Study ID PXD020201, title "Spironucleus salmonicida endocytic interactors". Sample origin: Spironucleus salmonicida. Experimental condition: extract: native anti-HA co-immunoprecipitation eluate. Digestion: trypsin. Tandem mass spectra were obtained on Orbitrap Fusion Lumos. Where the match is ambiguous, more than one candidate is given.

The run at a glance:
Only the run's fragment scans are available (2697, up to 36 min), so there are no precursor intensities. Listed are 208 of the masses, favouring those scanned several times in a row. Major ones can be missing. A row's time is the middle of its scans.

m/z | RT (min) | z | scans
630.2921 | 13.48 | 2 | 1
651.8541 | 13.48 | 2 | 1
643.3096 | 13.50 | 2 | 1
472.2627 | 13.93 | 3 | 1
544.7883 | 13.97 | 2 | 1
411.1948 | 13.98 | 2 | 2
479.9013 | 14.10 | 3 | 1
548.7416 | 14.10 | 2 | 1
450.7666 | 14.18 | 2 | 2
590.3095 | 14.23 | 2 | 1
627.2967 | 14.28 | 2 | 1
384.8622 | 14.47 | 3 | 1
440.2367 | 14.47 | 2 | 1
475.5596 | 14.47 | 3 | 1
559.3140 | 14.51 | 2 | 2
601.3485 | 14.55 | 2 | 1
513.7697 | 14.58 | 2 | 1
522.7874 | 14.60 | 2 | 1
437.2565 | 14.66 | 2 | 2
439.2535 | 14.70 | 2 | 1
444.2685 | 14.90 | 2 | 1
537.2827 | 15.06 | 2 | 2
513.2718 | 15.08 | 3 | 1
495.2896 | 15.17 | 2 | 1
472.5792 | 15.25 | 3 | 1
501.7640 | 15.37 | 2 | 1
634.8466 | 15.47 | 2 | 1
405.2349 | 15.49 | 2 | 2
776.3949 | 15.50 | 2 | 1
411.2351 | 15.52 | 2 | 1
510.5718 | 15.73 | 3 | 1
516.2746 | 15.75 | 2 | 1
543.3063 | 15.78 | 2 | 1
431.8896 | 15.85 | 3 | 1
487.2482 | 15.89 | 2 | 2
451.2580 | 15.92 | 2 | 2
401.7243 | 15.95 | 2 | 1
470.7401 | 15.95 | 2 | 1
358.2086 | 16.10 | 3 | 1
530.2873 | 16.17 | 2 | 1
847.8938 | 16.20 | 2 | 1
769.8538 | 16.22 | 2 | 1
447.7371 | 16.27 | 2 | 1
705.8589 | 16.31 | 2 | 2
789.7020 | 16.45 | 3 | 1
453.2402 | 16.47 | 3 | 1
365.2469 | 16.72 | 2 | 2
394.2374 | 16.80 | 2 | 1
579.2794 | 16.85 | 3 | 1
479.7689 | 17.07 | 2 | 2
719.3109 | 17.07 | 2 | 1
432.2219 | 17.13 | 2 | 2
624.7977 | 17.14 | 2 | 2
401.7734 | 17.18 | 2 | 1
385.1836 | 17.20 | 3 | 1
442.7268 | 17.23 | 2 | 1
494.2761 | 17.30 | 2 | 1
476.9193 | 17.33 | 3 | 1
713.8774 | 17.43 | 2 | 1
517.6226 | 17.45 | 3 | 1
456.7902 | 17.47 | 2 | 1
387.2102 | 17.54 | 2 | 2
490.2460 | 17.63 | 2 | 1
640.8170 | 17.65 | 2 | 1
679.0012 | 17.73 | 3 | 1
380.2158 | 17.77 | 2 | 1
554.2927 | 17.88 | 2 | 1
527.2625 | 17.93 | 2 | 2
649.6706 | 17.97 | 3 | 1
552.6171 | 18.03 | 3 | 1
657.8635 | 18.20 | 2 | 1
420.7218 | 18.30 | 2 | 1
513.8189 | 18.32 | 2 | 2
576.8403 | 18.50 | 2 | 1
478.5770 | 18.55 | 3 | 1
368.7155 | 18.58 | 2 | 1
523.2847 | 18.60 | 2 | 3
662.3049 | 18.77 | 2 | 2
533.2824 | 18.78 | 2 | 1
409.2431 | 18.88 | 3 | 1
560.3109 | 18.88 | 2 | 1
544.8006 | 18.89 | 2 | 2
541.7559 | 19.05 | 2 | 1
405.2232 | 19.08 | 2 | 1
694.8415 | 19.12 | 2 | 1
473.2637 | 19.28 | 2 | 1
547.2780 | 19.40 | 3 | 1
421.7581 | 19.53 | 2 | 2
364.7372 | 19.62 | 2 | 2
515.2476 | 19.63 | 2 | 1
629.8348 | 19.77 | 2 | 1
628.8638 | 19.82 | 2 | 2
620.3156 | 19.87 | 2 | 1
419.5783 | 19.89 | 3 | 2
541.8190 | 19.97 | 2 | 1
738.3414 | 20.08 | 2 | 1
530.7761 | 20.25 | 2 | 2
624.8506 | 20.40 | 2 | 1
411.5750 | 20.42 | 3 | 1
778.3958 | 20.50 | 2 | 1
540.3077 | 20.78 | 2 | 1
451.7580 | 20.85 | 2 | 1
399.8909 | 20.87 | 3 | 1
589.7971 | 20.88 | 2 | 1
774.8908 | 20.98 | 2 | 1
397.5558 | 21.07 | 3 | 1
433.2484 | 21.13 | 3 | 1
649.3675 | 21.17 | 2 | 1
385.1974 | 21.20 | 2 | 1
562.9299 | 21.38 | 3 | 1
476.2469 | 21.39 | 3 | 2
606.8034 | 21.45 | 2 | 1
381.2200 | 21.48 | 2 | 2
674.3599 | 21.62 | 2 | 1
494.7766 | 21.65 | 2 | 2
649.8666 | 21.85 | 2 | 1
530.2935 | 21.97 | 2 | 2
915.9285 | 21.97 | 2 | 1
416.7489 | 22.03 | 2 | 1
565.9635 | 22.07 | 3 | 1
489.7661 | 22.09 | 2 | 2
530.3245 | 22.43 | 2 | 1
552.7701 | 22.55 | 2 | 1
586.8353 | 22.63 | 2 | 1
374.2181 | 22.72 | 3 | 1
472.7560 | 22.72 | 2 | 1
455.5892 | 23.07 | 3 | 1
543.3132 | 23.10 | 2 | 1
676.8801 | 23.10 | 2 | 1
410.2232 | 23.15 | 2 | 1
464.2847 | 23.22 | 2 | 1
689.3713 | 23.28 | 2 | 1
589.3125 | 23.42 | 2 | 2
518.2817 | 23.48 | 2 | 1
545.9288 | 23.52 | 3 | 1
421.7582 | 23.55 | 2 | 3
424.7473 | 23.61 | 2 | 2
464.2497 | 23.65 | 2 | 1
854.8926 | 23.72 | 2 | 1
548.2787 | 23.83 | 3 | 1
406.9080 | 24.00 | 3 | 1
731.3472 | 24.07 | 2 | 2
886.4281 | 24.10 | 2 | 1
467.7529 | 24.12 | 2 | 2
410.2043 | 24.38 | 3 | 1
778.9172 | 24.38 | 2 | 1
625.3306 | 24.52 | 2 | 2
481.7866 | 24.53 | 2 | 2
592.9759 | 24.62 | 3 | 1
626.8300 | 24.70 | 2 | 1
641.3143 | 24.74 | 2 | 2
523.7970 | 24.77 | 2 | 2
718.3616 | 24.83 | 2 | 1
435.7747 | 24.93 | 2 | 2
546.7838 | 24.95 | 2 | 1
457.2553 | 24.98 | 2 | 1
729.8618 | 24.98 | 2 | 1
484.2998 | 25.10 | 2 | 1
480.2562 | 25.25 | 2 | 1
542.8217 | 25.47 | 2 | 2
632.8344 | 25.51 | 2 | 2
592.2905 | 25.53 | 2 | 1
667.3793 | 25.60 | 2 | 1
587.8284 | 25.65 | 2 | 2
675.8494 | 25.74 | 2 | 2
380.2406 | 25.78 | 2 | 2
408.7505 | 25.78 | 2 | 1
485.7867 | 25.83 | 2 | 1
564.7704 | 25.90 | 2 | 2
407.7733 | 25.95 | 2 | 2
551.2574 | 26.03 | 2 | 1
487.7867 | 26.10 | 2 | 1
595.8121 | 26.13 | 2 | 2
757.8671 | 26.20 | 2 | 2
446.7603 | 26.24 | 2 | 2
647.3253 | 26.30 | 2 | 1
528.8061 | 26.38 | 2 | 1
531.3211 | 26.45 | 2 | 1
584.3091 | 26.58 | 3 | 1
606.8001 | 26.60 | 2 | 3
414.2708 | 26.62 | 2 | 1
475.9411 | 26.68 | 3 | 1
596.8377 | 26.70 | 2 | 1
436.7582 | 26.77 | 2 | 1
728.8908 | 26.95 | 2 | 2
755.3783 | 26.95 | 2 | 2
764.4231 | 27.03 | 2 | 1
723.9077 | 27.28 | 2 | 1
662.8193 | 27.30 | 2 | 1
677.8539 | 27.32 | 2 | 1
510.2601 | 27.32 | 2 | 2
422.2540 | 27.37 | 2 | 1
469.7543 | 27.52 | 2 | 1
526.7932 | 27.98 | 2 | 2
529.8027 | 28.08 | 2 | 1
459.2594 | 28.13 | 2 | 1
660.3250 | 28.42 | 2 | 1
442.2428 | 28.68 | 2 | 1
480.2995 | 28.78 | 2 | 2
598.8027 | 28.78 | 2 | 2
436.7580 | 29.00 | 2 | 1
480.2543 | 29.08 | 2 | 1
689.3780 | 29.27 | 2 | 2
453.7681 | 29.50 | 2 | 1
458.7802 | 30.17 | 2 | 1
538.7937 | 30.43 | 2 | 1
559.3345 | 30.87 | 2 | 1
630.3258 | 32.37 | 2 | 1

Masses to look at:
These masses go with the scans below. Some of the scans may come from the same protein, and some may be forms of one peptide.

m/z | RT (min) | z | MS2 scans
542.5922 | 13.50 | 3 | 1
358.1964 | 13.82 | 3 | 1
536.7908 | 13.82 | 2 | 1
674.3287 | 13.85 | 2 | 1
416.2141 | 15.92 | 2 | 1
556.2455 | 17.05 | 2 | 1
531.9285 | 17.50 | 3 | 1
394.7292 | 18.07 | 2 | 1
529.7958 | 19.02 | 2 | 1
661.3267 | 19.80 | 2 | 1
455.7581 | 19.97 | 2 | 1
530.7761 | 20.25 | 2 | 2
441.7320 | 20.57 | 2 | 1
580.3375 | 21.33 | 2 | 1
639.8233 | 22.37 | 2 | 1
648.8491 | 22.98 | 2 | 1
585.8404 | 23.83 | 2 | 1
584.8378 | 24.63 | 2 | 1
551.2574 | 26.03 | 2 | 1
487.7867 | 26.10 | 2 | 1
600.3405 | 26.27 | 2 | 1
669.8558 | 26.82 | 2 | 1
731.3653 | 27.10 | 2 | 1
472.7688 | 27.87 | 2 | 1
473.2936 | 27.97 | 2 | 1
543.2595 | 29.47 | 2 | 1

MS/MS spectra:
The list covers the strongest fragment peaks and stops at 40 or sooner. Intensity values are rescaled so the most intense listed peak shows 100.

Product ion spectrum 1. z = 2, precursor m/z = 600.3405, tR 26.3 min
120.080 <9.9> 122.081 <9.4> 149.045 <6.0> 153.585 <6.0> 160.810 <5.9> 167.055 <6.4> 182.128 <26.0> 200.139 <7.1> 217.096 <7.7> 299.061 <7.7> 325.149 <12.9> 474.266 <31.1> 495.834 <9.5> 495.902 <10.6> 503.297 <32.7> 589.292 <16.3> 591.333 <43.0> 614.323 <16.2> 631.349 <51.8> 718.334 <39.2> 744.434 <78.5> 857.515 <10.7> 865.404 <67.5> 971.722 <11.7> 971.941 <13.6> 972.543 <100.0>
Top candidate: QVDLLQNTIR
Confidence: 99%
Alternatives: nothing close
Protein: Uncharacterized protein (SS50377_15156, V6LWE5)
Peak labels: [(200.139, "a2"), (325.149, "b3-H2O"), (503.297, "y4"), (591.333, "parent-H2O 2+"), (614.323, "y5-NH3"), (631.349, "y5"), (744.434, "y6"), (857.515, "y7"), (972.543, "y8")]
Looks chimeric with: FSVFEDTPTR, charge 2, m/z 599.79; its peaks: y4 474.266, y5 589.292, y6 718.334, y7 865.404

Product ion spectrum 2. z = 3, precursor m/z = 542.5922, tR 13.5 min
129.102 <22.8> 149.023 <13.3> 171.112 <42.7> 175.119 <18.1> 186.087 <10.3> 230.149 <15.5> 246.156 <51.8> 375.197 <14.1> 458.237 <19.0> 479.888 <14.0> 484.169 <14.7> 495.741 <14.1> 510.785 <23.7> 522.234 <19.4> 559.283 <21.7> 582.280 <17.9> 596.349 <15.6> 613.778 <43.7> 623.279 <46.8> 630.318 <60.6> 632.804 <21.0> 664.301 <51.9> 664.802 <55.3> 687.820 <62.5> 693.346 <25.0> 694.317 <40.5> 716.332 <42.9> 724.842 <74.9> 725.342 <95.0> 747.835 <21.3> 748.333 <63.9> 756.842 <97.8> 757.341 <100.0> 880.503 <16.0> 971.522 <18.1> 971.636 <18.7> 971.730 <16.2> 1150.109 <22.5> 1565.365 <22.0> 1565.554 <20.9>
Top candidate: LGQTKEQM(ox)ATM(ox)EAR
Confidence: 99%
Alternatives: nothing close
Protein: Ankyrin repeat-containing protein (SS50377_20800, A0A9P8S264)
Peak labels: [(171.112, "b2"), (175.119, "y1"), (246.156, "y2"), (375.197, "y3"), (458.237, "y4-CH4SO"), (522.234, "y4"), (559.283, "y5-CH4SO"), (613.778, "y10 2+"), (623.279, "y5"), (630.318, "y6-CH4SO"), (664.301, "y11 2+"), (664.802, "y11 2+ iso1"), (694.317, "y6"), (724.842, "y13-CH4SO 2+"), (725.342, "y13-CH4SO 2+ iso1"), (747.835, "y13-H2O 2+"), (748.333, "y13-NH3 2+"), (756.842, "y13 2+"), (757.341, "y13 2+ iso1")]

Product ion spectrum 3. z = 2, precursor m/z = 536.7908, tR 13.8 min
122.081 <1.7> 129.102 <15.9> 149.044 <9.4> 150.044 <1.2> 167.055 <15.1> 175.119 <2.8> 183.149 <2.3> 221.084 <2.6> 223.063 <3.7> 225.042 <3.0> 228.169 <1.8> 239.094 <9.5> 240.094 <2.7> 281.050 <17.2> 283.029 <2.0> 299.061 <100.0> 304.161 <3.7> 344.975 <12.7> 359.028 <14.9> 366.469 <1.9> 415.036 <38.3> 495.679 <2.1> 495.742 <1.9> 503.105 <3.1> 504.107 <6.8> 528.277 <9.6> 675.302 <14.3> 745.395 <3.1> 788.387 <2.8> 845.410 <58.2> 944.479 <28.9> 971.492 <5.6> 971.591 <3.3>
Top candidate: KVGINQEER
Confidence: 99%
Alternatives: nothing close
Protein: Uncharacterized protein (SS50377_16654, V6LGF9)
Peak labels: [(175.119, "y1"), (228.169, "b2"), (304.161, "y2"), (528.277, "parent-NH3 2+"), (675.302, "y5"), (788.387, "y6"), (845.410, "y7"), (944.479, "y8")]

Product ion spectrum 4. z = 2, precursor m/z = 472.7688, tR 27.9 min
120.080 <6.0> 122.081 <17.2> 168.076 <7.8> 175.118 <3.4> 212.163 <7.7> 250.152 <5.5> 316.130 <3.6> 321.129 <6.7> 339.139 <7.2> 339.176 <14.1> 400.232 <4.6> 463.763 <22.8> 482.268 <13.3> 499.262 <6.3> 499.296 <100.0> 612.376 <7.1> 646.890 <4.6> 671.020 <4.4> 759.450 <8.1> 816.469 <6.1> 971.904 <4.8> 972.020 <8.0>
Top candidate: QGFLPNLR
Confidence: 95%
Alternatives: nothing close
Protein: Uncharacterized protein (SS50377_16654, V6LGF9)
Peak labels: [(120.080, "immonium F"), (168.076, "b2-H2O"), (175.118, "y1"), (250.152, "y4 2+"), (316.130, "b3-NH3"), (463.763, "parent-H2O 2+"), (482.268, "y4-NH3"), (499.296, "y4"), (612.376, "y5"), (759.450, "y6"), (816.469, "y7")]

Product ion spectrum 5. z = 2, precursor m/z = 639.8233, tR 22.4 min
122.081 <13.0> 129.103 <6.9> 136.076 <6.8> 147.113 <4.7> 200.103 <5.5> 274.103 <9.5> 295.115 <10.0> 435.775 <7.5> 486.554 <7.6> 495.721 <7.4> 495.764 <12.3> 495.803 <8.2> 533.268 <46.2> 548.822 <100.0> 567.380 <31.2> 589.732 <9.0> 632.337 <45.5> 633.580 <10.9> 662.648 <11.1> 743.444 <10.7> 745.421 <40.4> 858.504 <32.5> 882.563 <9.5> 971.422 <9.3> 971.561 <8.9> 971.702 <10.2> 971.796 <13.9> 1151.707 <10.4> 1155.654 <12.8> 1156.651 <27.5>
Top candidate: SGEM(ox)LLVGETAR
Confidence: 90%
Alternatives: nothing close
Protein: Uncharacterized protein (SS50377_14225, V6LLT6)
Peak labels: [(274.103, "b3"), (533.268, "y5"), (632.337, "y6"), (745.421, "y7"), (858.504, "y8")]

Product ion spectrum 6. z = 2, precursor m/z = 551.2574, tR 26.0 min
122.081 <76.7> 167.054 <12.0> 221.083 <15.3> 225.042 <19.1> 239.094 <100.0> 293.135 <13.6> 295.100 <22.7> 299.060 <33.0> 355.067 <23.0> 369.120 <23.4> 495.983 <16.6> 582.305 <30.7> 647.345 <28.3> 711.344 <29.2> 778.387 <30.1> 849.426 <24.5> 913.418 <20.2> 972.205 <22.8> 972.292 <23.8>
Top candidate: STAMEFLM(ox)R
Confidence: 90%
Alternatives: nothing close
Protein: Uncharacterized protein (SS50377_14225, V6LLT6)
Peak labels: [(582.305, "y4"), (711.344, "y5"), (778.387, "y6-CH4SO"), (849.426, "y7-CH4SO"), (913.418, "y7")]

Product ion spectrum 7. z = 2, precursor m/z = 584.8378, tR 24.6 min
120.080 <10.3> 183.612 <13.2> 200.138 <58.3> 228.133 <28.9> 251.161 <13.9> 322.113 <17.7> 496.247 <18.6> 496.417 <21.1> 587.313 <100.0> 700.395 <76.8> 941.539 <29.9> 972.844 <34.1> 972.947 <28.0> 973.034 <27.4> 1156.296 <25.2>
Top candidate: NILQLPQSQK
Confidence: 90%
Alternatives: nothing close
Protein: Uncharacterized protein (SS50377_12770, V6LRR4)
Peak labels: [(200.138, "a2"), (228.133, "b2"), (587.313, "y5"), (700.395, "y6"), (941.539, "y8")]

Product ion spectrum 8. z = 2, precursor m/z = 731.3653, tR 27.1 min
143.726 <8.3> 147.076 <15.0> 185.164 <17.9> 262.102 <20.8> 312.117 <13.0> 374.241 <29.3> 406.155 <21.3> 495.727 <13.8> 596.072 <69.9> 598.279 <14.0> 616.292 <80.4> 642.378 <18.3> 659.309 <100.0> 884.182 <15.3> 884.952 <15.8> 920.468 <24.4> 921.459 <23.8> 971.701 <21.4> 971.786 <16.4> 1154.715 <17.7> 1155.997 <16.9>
Top candidate: IVSAEAFQPIGSDQ
Confidence: 90%
Alternatives: nothing close
Protein: Uncharacterized protein (SS50377_15511, V6LUM9)
Peak labels: [(147.076, "y1"), (185.164, "a2"), (262.102, "y2"), (406.155, "y4"), (598.279, "y6-H2O"), (616.292, "y6")]

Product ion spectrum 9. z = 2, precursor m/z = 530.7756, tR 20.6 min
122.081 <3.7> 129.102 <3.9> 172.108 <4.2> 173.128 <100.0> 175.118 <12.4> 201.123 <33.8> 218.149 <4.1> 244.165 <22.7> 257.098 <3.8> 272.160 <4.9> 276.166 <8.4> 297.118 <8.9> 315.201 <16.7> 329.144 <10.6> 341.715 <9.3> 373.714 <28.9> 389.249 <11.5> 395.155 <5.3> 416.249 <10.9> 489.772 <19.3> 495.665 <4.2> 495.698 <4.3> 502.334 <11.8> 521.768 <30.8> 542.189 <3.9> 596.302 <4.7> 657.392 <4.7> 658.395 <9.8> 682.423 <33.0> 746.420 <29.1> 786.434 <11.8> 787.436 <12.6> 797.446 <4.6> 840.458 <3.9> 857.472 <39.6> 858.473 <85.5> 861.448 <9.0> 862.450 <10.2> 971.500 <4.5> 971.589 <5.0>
Top candidate: QADPM(ox)LLTR
Confidence: 99%
Alternatives: nothing close
Protein: Ankyrin repeat-containing protein (SS50377_20800, A0A9P8S264)
Peak labels: [(172.108, "a2"), (175.118, "y1"), (276.166, "y2"), (297.118, "b3-H2O"), (341.715, "y6-CH4SO 2+"), (373.714, "y6 2+"), (389.249, "y3"), (395.155, "b4-NH3"), (502.334, "y4"), (521.768, "parent-H2O 2+"), (542.189, "b5-NH3"), (682.423, "y6-CH4SO"), (746.420, "y6"), (797.446, "y7-CH4SO"), (861.448, "y7")]
Looks chimeric with: SIAEQITAPK, charge 2, m/z 529.30; its peaks: b2 201.123, y2 244.165, b3 272.160, y3 315.201, y4 416.249, y6 657.392, y7 786.434, y8 857.472

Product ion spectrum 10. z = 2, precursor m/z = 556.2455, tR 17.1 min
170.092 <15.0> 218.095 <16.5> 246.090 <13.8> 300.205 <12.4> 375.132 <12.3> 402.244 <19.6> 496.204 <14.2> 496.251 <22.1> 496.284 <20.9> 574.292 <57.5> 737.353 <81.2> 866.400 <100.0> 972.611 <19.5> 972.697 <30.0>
Top candidate: NMEYGDQVR
Confidence: 99%
Alternatives: nothing close
Protein: Uncharacterized protein (SS50377_14225, V6LLT6)
Peak labels: [(218.095, "a2"), (246.090, "b2"), (375.132, "b3"), (402.244, "y3"), (574.292, "y5"), (737.353, "y6"), (866.400, "y7")]

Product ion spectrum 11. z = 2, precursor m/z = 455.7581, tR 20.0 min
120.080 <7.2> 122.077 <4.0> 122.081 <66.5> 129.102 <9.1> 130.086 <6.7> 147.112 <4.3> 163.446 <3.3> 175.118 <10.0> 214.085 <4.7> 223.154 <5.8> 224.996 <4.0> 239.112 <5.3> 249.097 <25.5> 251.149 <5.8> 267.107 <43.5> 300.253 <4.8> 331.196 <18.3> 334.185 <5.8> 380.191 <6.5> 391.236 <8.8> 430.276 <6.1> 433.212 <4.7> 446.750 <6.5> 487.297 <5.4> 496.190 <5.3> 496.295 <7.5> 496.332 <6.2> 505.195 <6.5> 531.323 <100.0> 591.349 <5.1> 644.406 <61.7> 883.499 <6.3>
Top candidate: (ac)-SHITVGVR
Confidence: 98%
Alternatives: nothing close
Protein: Kinesin-16 (SS50377_14521, V6LPB5)
Peak labels: [(175.118, "y1"), (223.154, "HI-CO internal"), (239.112, "a2"), (249.097, "b2-H2O"), (251.149, "HI internal"), (267.107, "b2"), (380.191, "b3"), (391.236, "y7 2+"), (430.276, "y4"), (446.750, "parent-H2O 2+"), (531.323, "y5"), (644.406, "y6")]

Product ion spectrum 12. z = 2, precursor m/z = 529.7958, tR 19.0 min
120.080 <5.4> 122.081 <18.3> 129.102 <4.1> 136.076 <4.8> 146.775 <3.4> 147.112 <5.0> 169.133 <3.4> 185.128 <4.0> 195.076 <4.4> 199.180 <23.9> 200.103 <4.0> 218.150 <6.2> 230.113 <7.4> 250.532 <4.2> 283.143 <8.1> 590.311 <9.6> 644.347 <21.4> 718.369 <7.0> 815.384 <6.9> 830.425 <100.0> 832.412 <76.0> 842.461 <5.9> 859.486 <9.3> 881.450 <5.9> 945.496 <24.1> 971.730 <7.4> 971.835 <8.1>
Top candidate: ILNQNDLTK
Confidence: 98%
Alternatives: nothing close
Protein: Uncharacterized protein (SS50377_12770, V6LRR4)
Peak labels: [(129.102, "y1-H2O"), (147.112, "y1"), (199.180, "a2"), (590.311, "y5"), (718.369, "y6"), (815.384, "y7-NH3"), (832.412, "y7"), (945.496, "y8")]

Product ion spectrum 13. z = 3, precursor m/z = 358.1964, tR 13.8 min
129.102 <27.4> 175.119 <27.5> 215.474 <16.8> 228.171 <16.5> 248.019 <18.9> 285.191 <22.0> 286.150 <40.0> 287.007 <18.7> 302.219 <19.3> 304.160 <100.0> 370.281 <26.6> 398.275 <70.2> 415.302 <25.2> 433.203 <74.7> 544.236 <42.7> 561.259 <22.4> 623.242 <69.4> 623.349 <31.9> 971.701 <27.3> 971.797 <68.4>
Same neutral mass as scan 3, in a different charge state and at about the same time. Shared peaks include scan 3's b2, y1 and y2.
Top candidate: KVGINQEER
Confidence: 99%
Alternatives: nothing close
Protein: Uncharacterized protein (SS50377_16654, V6LGF9)
Peak labels: [(175.119, "y1"), (228.171, "b2"), (285.191, "b3"), (286.150, "y2-H2O"), (304.160, "y2"), (370.281, "a4"), (398.275, "b4"), (433.203, "y3"), (544.236, "y4-NH3"), (561.259, "y4"), (623.349, "b6-NH3")]

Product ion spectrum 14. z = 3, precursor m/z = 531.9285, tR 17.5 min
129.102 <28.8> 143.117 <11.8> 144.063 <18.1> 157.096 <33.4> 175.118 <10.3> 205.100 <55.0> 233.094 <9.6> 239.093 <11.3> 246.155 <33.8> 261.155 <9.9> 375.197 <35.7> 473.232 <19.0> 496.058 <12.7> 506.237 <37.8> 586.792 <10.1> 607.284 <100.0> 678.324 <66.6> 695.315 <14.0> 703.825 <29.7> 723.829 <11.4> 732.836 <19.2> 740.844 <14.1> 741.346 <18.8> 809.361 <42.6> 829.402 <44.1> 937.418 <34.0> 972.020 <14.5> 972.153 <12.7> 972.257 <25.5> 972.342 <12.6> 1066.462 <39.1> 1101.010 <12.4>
Relative to scan 2, the neutral mass is about 31.99 Da lighter. The peaks in common include scan 2's y1, y2 and y3. Shifted by that mass, divided by the ion's charge: that scan's y13 2+ to 740.844.
Top candidate: LGQTKEQMATMEAR
Confidence: 99%
Alternatives: nothing close
Protein: Ankyrin repeat-containing protein (SS50377_20800, A0A9P8S264)
Peak labels: [(143.117, "a2"), (175.118, "y1"), (205.100, "TM-CO internal"), (233.094, "TM internal"), (246.155, "y2"), (375.197, "y3"), (506.237, "y4"), (607.284, "y5"), (678.324, "y6"), (703.825, "y12-NH3 2+"), (740.844, "y13 2+"), (741.346, "y13 2+ iso1"), (809.361, "y7"), (937.418, "y8"), (1066.462, "y9")]

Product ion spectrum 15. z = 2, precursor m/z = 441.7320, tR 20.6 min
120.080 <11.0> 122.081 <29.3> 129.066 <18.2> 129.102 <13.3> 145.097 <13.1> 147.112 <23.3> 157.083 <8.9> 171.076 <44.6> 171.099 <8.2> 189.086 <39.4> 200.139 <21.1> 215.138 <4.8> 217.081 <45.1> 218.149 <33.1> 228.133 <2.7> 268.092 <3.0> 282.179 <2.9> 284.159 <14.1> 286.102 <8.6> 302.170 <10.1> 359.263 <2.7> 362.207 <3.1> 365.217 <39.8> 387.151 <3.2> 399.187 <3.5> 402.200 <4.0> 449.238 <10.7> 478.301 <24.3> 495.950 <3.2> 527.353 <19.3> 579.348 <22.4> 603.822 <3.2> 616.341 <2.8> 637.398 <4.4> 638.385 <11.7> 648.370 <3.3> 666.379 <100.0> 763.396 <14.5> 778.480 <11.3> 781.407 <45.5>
Top candidate: TDSTLFAK
Confidence: 99%
Alternatives: nothing close
Protein: Uncharacterized protein (SS50377_16654, V6LGF9)
Peak labels: [(120.080, "immonium F"), (129.102, "y1-H2O"), (147.112, "y1"), (189.086, "a2"), (200.139, "y2-H2O"), (215.138, "TL internal"), (217.081, "b2"), (218.149, "y2"), (284.159, "STL-H2O internal"), (286.102, "b3-H2O"), (302.170, "STL internal"), (362.207, "TLF internal"), (365.217, "y3"), (387.151, "b4-H2O"), (449.238, "STLF internal"), (478.301, "y4"), (579.348, "y5"), (648.370, "y6-H2O"), (666.379, "y6"), (763.396, "y7-H2O"), (781.407, "y7")]

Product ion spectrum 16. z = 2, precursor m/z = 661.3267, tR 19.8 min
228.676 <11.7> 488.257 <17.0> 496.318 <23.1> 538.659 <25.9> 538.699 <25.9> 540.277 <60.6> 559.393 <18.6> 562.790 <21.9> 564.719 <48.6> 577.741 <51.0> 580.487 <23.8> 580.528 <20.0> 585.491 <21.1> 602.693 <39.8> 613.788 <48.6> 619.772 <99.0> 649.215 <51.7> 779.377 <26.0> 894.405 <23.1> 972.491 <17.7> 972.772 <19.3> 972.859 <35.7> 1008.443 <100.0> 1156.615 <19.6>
Top candidate: ISINDYQNAQR
Confidence: 90%
Alternatives: nothing close
Protein: Uncharacterized protein (SS50377_18756, V6LBU1)
Peak labels: [(488.257, "y4"), (779.377, "y6"), (894.405, "y7"), (1008.443, "y8")]

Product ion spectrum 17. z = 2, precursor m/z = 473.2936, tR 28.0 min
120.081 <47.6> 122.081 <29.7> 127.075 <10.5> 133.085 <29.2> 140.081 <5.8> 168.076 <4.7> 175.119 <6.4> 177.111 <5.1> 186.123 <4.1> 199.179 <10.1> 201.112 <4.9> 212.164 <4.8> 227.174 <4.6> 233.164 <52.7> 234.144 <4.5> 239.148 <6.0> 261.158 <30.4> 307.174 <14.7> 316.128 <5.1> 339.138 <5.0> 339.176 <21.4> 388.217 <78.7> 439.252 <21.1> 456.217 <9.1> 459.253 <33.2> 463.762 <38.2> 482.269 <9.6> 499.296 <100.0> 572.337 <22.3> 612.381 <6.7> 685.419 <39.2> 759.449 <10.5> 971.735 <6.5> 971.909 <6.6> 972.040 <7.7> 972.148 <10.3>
Top candidate: FLIIAPGSK
Confidence: 99%
Alternatives: nothing close
Protein: Ubiquitin carboxyl-terminal hydrolase (SS50377_28157, A0A9P8RUX8)
Peak labels: [(120.081, "immonium F"), (199.179, "LI-CO internal"), (227.174, "LI internal"), (233.164, "a2"), (234.144, "y2"), (261.158, "b2"), (388.217, "y4"), (459.253, "y5"), (572.337, "y6"), (685.419, "y7")]

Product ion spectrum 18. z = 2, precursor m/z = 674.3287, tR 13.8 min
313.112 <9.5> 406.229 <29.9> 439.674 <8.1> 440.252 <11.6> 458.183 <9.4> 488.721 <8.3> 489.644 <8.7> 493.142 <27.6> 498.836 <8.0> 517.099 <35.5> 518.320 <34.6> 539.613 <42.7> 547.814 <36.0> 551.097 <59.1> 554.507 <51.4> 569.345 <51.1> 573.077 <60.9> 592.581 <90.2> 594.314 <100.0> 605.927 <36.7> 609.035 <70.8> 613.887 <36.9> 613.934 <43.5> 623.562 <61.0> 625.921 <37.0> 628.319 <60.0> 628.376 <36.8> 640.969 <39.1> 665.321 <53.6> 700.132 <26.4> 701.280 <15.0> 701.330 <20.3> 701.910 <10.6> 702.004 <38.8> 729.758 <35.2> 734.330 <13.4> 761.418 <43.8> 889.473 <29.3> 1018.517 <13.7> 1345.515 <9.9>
Top candidate: QSNEQNIQSATK
Confidence: 90%
Alternatives: nothing close
Protein: Uncharacterized protein (SS50377_14225, V6LLT6)
Peak labels: [(313.112, "b3-NH3"), (406.229, "y4"), (665.321, "parent-H2O 2+"), (701.280, "b6"), (761.418, "y7"), (889.473, "y8"), (1018.517, "y9")]

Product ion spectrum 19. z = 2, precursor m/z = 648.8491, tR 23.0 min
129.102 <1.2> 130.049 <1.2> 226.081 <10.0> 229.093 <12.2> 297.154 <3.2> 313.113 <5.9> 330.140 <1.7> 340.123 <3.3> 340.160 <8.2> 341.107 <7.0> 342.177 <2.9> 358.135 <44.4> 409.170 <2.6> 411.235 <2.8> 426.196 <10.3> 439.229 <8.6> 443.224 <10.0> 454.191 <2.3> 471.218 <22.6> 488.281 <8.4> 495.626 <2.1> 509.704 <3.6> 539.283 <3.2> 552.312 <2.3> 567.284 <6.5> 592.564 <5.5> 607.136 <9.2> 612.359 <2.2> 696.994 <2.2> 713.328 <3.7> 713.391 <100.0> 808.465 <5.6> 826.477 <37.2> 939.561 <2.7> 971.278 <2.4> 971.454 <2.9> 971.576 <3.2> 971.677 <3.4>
Top candidate: (ac)-SNNIIPQNVQK
Confidence: 99%
Alternatives: nothing close
Protein: Uncharacterized protein (SS50377_14225, V6LLT6)
Peak labels: [(129.102, "y1-H2O"), (130.049, "b1"), (226.081, "b2-H2O"), (229.093, "NN internal"), (330.140, "a3"), (340.123, "b3-H2O"), (340.160, "PQN internal"), (341.107, "b3-NH3"), (342.177, "NNI internal"), (358.135, "b3"), (439.229, "PQNV internal"), (443.224, "a4"), (454.191, "b4-NH3"), (471.218, "b4"), (488.281, "y4"), (567.284, "PQNVQ internal"), (713.391, "y6"), (826.477, "y7"), (939.561, "y8")]

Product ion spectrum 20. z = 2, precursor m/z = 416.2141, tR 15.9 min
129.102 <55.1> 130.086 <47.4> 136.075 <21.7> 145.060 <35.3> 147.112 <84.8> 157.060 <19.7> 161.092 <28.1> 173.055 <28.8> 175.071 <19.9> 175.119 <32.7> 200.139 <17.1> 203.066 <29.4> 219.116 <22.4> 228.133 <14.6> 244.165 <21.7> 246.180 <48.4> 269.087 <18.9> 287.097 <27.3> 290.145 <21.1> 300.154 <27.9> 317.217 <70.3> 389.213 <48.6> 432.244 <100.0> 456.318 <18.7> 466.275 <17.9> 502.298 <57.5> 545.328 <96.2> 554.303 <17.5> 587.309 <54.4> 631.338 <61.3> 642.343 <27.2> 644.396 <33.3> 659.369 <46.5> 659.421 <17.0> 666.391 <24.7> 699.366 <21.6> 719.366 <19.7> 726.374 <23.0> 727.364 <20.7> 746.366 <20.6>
Top candidate: DGNLDAVK
Confidence: 99%
Alternatives: nothing close
Protein: Ankyrin repeat-containing protein (SS50377_20800, A0A9P8S264)
Peak labels: [(129.102, "y1-H2O"), (130.086, "y1-NH3"), (145.060, "a2"), (147.112, "y1"), (173.055, "b2"), (200.139, "NL-CO internal"), (228.133, "NL internal"), (246.180, "y2"), (269.087, "b3-H2O"), (287.097, "b3"), (300.154, "LDA internal"), (317.217, "y3"), (432.244, "y4"), (545.328, "y5"), (642.343, "y6-NH3"), (659.369, "y6"), (699.366, "y7-NH3")]

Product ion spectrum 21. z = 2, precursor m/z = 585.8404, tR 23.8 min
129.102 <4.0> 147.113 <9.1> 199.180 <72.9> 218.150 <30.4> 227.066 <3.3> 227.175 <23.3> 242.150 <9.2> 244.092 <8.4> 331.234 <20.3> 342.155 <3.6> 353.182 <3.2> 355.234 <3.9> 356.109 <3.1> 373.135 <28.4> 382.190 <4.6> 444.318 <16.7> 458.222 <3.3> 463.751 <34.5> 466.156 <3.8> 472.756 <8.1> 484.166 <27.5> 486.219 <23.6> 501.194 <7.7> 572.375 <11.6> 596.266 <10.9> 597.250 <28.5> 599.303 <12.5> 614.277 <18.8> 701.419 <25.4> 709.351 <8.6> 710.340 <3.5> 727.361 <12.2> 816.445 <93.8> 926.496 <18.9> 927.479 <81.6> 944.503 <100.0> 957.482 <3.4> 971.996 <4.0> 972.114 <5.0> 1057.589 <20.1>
Top candidate: LLQDEQLIAK
Confidence: 99%
Alternatives: nothing close
Protein: Uncharacterized protein (SS50377_16654, V6LGF9)
Peak labels: [(129.102, "y1-H2O"), (147.113, "y1"), (199.180, "a2"), (218.150, "y2"), (227.175, "b2"), (242.150, "LQ internal"), (244.092, "QD internal"), (331.234, "y3"), (355.234, "b3"), (373.135, "QDE internal"), (444.318, "y4"), (463.751, "y8-H2O 2+"), (472.756, "y8 2+"), (486.219, "LQDE internal"), (501.194, "QDEQ internal"), (572.375, "y5"), (599.303, "b5"), (701.419, "y6"), (709.351, "b6-H2O"), (710.340, "b6-NH3"), (727.361, "b6"), (816.445, "y7"), (926.496, "y8-H2O"), (927.479, "y8-NH3"), (944.503, "y8"), (1057.589, "y9")]

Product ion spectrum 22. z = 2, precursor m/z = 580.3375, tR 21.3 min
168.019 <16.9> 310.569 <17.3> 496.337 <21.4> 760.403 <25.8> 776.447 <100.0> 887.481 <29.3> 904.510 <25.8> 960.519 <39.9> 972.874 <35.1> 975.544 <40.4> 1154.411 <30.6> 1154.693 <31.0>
Top candidate: AIAQGAVSTLTK
Confidence: 90%
Alternatives: nothing close
Protein: DinF protein (SS50377_13364, V6LPL5)
Peak labels: [(776.447, "y8"), (887.481, "y9-NH3"), (904.510, "y9"), (975.544, "y10")]

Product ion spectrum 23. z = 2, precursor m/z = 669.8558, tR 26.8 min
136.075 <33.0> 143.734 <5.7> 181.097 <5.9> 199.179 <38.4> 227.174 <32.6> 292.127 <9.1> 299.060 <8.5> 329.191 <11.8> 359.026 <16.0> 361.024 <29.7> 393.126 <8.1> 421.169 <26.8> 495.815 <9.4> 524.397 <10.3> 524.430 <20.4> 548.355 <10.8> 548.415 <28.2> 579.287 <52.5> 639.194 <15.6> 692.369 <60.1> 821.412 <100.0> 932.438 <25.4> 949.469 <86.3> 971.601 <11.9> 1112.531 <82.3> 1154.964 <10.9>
Top candidate: LLYQEIYSGPR
Confidence: 99%
Alternatives: nothing close
Protein: Uncharacterized protein (SS50377_16654, V6LGF9)
Peak labels: [(136.075, "immonium Y"), (199.179, "a2"), (227.174, "b2"), (292.127, "YQ internal"), (329.191, "y3"), (421.169, "YQE internal"), (579.287, "y5"), (692.369, "y6"), (821.412, "y7"), (932.438, "y8-NH3"), (949.469, "y8"), (1112.531, "y9")]

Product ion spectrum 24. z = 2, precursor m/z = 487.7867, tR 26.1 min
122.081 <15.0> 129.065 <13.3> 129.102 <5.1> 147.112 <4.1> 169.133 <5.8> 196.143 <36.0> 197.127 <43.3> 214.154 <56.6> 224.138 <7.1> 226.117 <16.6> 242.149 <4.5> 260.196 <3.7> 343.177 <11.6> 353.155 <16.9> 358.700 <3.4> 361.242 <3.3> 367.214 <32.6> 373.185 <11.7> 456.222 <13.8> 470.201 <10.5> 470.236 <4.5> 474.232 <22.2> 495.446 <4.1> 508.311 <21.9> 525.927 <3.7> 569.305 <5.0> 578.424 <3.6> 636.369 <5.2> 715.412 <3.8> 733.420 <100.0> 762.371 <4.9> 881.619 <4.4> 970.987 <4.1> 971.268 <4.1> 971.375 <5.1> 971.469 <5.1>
Top candidate: QIPQFTIK
Confidence: 99%
Alternatives: nothing close
Protein: RING-type domain-containing protein (SS50377_14339, V6LNF5)
Peak labels: [(129.102, "y1-H2O"), (147.112, "y1"), (214.154, "a2"), (224.138, "b2-H2O"), (226.117, "PQ internal"), (242.149, "b2"), (260.196, "y2"), (358.700, "y6-NH3 2+"), (361.242, "y3"), (367.214, "y6 2+"), (373.185, "PQF internal"), (474.232, "PQFT internal"), (508.311, "y4"), (636.369, "y5"), (715.412, "y6-H2O"), (733.420, "y6")]

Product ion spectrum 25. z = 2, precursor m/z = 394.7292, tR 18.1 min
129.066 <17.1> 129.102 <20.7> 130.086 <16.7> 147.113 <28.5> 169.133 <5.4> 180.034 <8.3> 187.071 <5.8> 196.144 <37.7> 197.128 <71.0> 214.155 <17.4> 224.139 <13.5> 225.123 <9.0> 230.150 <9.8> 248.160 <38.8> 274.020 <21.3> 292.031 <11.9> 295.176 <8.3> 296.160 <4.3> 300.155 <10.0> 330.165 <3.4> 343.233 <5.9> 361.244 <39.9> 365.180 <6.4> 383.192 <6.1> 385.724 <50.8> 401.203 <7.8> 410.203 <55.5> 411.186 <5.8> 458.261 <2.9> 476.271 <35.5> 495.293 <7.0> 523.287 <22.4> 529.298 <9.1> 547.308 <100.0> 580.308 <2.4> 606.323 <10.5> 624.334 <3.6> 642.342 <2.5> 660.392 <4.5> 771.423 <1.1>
Top candidate: QIADLTK
Confidence: 99%
Alternatives: nothing close
Protein: Ankyrin repeat-containing protein (SS50377_20800, A0A9P8S264)
Peak labels: [(129.102, "y1-H2O"), (130.086, "y1-NH3"), (147.113, "y1"), (187.071, "AD internal"), (214.155, "a2"), (224.139, "b2-H2O"), (225.123, "b2-NH3"), (230.150, "y2-H2O"), (248.160, "y2"), (295.176, "b3-H2O"), (296.160, "b3-NH3"), (300.155, "IAD internal"), (330.165, "DLT internal"), (343.233, "y3-H2O"), (361.244, "y3"), (385.724, "parent-H2O 2+"), (401.203, "ADLT internal"), (410.203, "b4-H2O"), (411.186, "b4-NH3"), (458.261, "y4-H2O"), (476.271, "y4"), (523.287, "b5-H2O"), (529.298, "y5-H2O"), (547.308, "y5"), (624.334, "b6-H2O"), (642.342, "b6"), (660.392, "y6")]

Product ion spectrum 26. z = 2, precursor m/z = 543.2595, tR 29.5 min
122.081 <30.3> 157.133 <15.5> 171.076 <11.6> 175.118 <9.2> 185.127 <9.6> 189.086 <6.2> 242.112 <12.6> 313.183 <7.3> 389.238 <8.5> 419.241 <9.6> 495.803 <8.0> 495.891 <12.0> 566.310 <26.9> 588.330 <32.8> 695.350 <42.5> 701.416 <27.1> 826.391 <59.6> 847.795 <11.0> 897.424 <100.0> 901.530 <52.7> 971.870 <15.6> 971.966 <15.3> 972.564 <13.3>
Compared with scan 6, the neutral mass is about 16.00 Da lighter. Shifted by that mass: scan 6's y4 to 566.310, y5 to 695.350, y7 to 897.424.
Top candidate: STAMEFLMR
Confidence: 99%
Alternatives: nothing close
Protein: Uncharacterized protein (SS50377_14225, V6LLT6)
Peak labels: [(171.076, "b2-H2O"), (175.118, "y1"), (189.086, "b2"), (242.112, "b3-H2O"), (419.241, "y3"), (566.310, "y4"), (695.350, "y5"), (826.391, "y6"), (897.424, "y7")]

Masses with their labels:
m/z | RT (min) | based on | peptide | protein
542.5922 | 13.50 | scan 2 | LGQTKEQM(ox)ATM(ox)EAR | Ankyrin repeat-containing protein (A0A9P8S264)
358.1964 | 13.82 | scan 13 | KVGINQEER | Uncharacterized protein (V6LGF9)
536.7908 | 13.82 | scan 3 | KVGINQEER | Uncharacterized protein (V6LGF9)
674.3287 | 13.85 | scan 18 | QSNEQNIQSATK | Uncharacterized protein (V6LLT6)
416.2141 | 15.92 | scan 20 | DGNLDAVK | Ankyrin repeat-containing protein (A0A9P8S264)
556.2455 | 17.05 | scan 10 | NMEYGDQVR | Uncharacterized protein (V6LLT6)
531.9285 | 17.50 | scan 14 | LGQTKEQMATMEAR | Ankyrin repeat-containing protein (A0A9P8S264)
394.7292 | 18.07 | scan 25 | QIADLTK | Ankyrin repeat-containing protein (A0A9P8S264)
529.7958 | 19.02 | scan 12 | ILNQNDLTK | Uncharacterized protein (V6LRR4)
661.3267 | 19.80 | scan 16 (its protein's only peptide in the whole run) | ISINDYQNAQR | Uncharacterized protein (V6LBU1) (rests on one peptide)
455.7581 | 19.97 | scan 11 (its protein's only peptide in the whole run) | (ac)-SHITVGVR | Kinesin-16 (V6LPB5) (rests on one peptide)
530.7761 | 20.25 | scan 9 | QADPM(ox)LLTR | Ankyrin repeat-containing protein (A0A9P8S264)
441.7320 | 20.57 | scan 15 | TDSTLFAK | Uncharacterized protein (V6LGF9)
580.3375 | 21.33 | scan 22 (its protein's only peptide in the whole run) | AIAQGAVSTLTK | DinF protein (V6LPL5) (rests on one peptide)
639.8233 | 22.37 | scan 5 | SGEM(ox)LLVGETAR | Uncharacterized protein (V6LLT6)
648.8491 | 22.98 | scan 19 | (ac)-SNNIIPQNVQK | Uncharacterized protein (V6LLT6)
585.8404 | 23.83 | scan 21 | LLQDEQLIAK | Uncharacterized protein (V6LGF9)
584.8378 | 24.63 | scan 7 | NILQLPQSQK | Uncharacterized protein (V6LRR4)
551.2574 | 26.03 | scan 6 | STAMEFLM(ox)R | Uncharacterized protein (V6LLT6)
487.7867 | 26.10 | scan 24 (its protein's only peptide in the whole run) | QIPQFTIK | RING-type domain-containing protein (V6LNF5) (rests on one peptide)
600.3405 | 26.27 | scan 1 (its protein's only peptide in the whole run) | QVDLLQNTIR | Uncharacterized protein (V6LWE5) (rests on one peptide)
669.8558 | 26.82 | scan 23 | LLYQEIYSGPR | Uncharacterized protein (V6LGF9)
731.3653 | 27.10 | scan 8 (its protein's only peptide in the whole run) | IVSAEAFQPIGSDQ | Uncharacterized protein (V6LUM9) (rests on one peptide)
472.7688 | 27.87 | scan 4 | QGFLPNLR | Uncharacterized protein (V6LGF9)
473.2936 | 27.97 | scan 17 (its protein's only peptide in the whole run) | FLIIAPGSK | Ubiquitin carboxyl-terminal hydrolase (A0A9P8RUX8) (rests on one peptide)
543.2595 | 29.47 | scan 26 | STAMEFLMR | Uncharacterized protein (V6LLT6)

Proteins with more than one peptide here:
- Scans 2, 9, 14, 20 and 25: 4 peptides of Ankyrin repeat-containing protein (SS50377_20800, A0A9P8S264). These scans cover residues 251-258, 392-405, 619-627 and 697-703 of its 5176 residues.
- Scans 3, 4, 13, 15, 21 and 23: 5 peptides of Uncharacterized protein (SS50377_16654, V6LGF9). These scans cover residues 165-175, 558-565, 752-761, 975-982 and 986-994 of its 1057 residues.
- Scans 5, 6, 10, 18, 19 and 26: 5 peptides of Uncharacterized protein (SS50377_14225, V6LLT6). These scans cover residues 2-12, 31-42, 63-71, 221-232 and 291-299 of its 1067 residues.
- Scans 7 and 12: 2 peptides of Uncharacterized protein (SS50377_12770, V6LRR4). These scans cover residues 622-630 and 1018-1027 of its 1118 residues.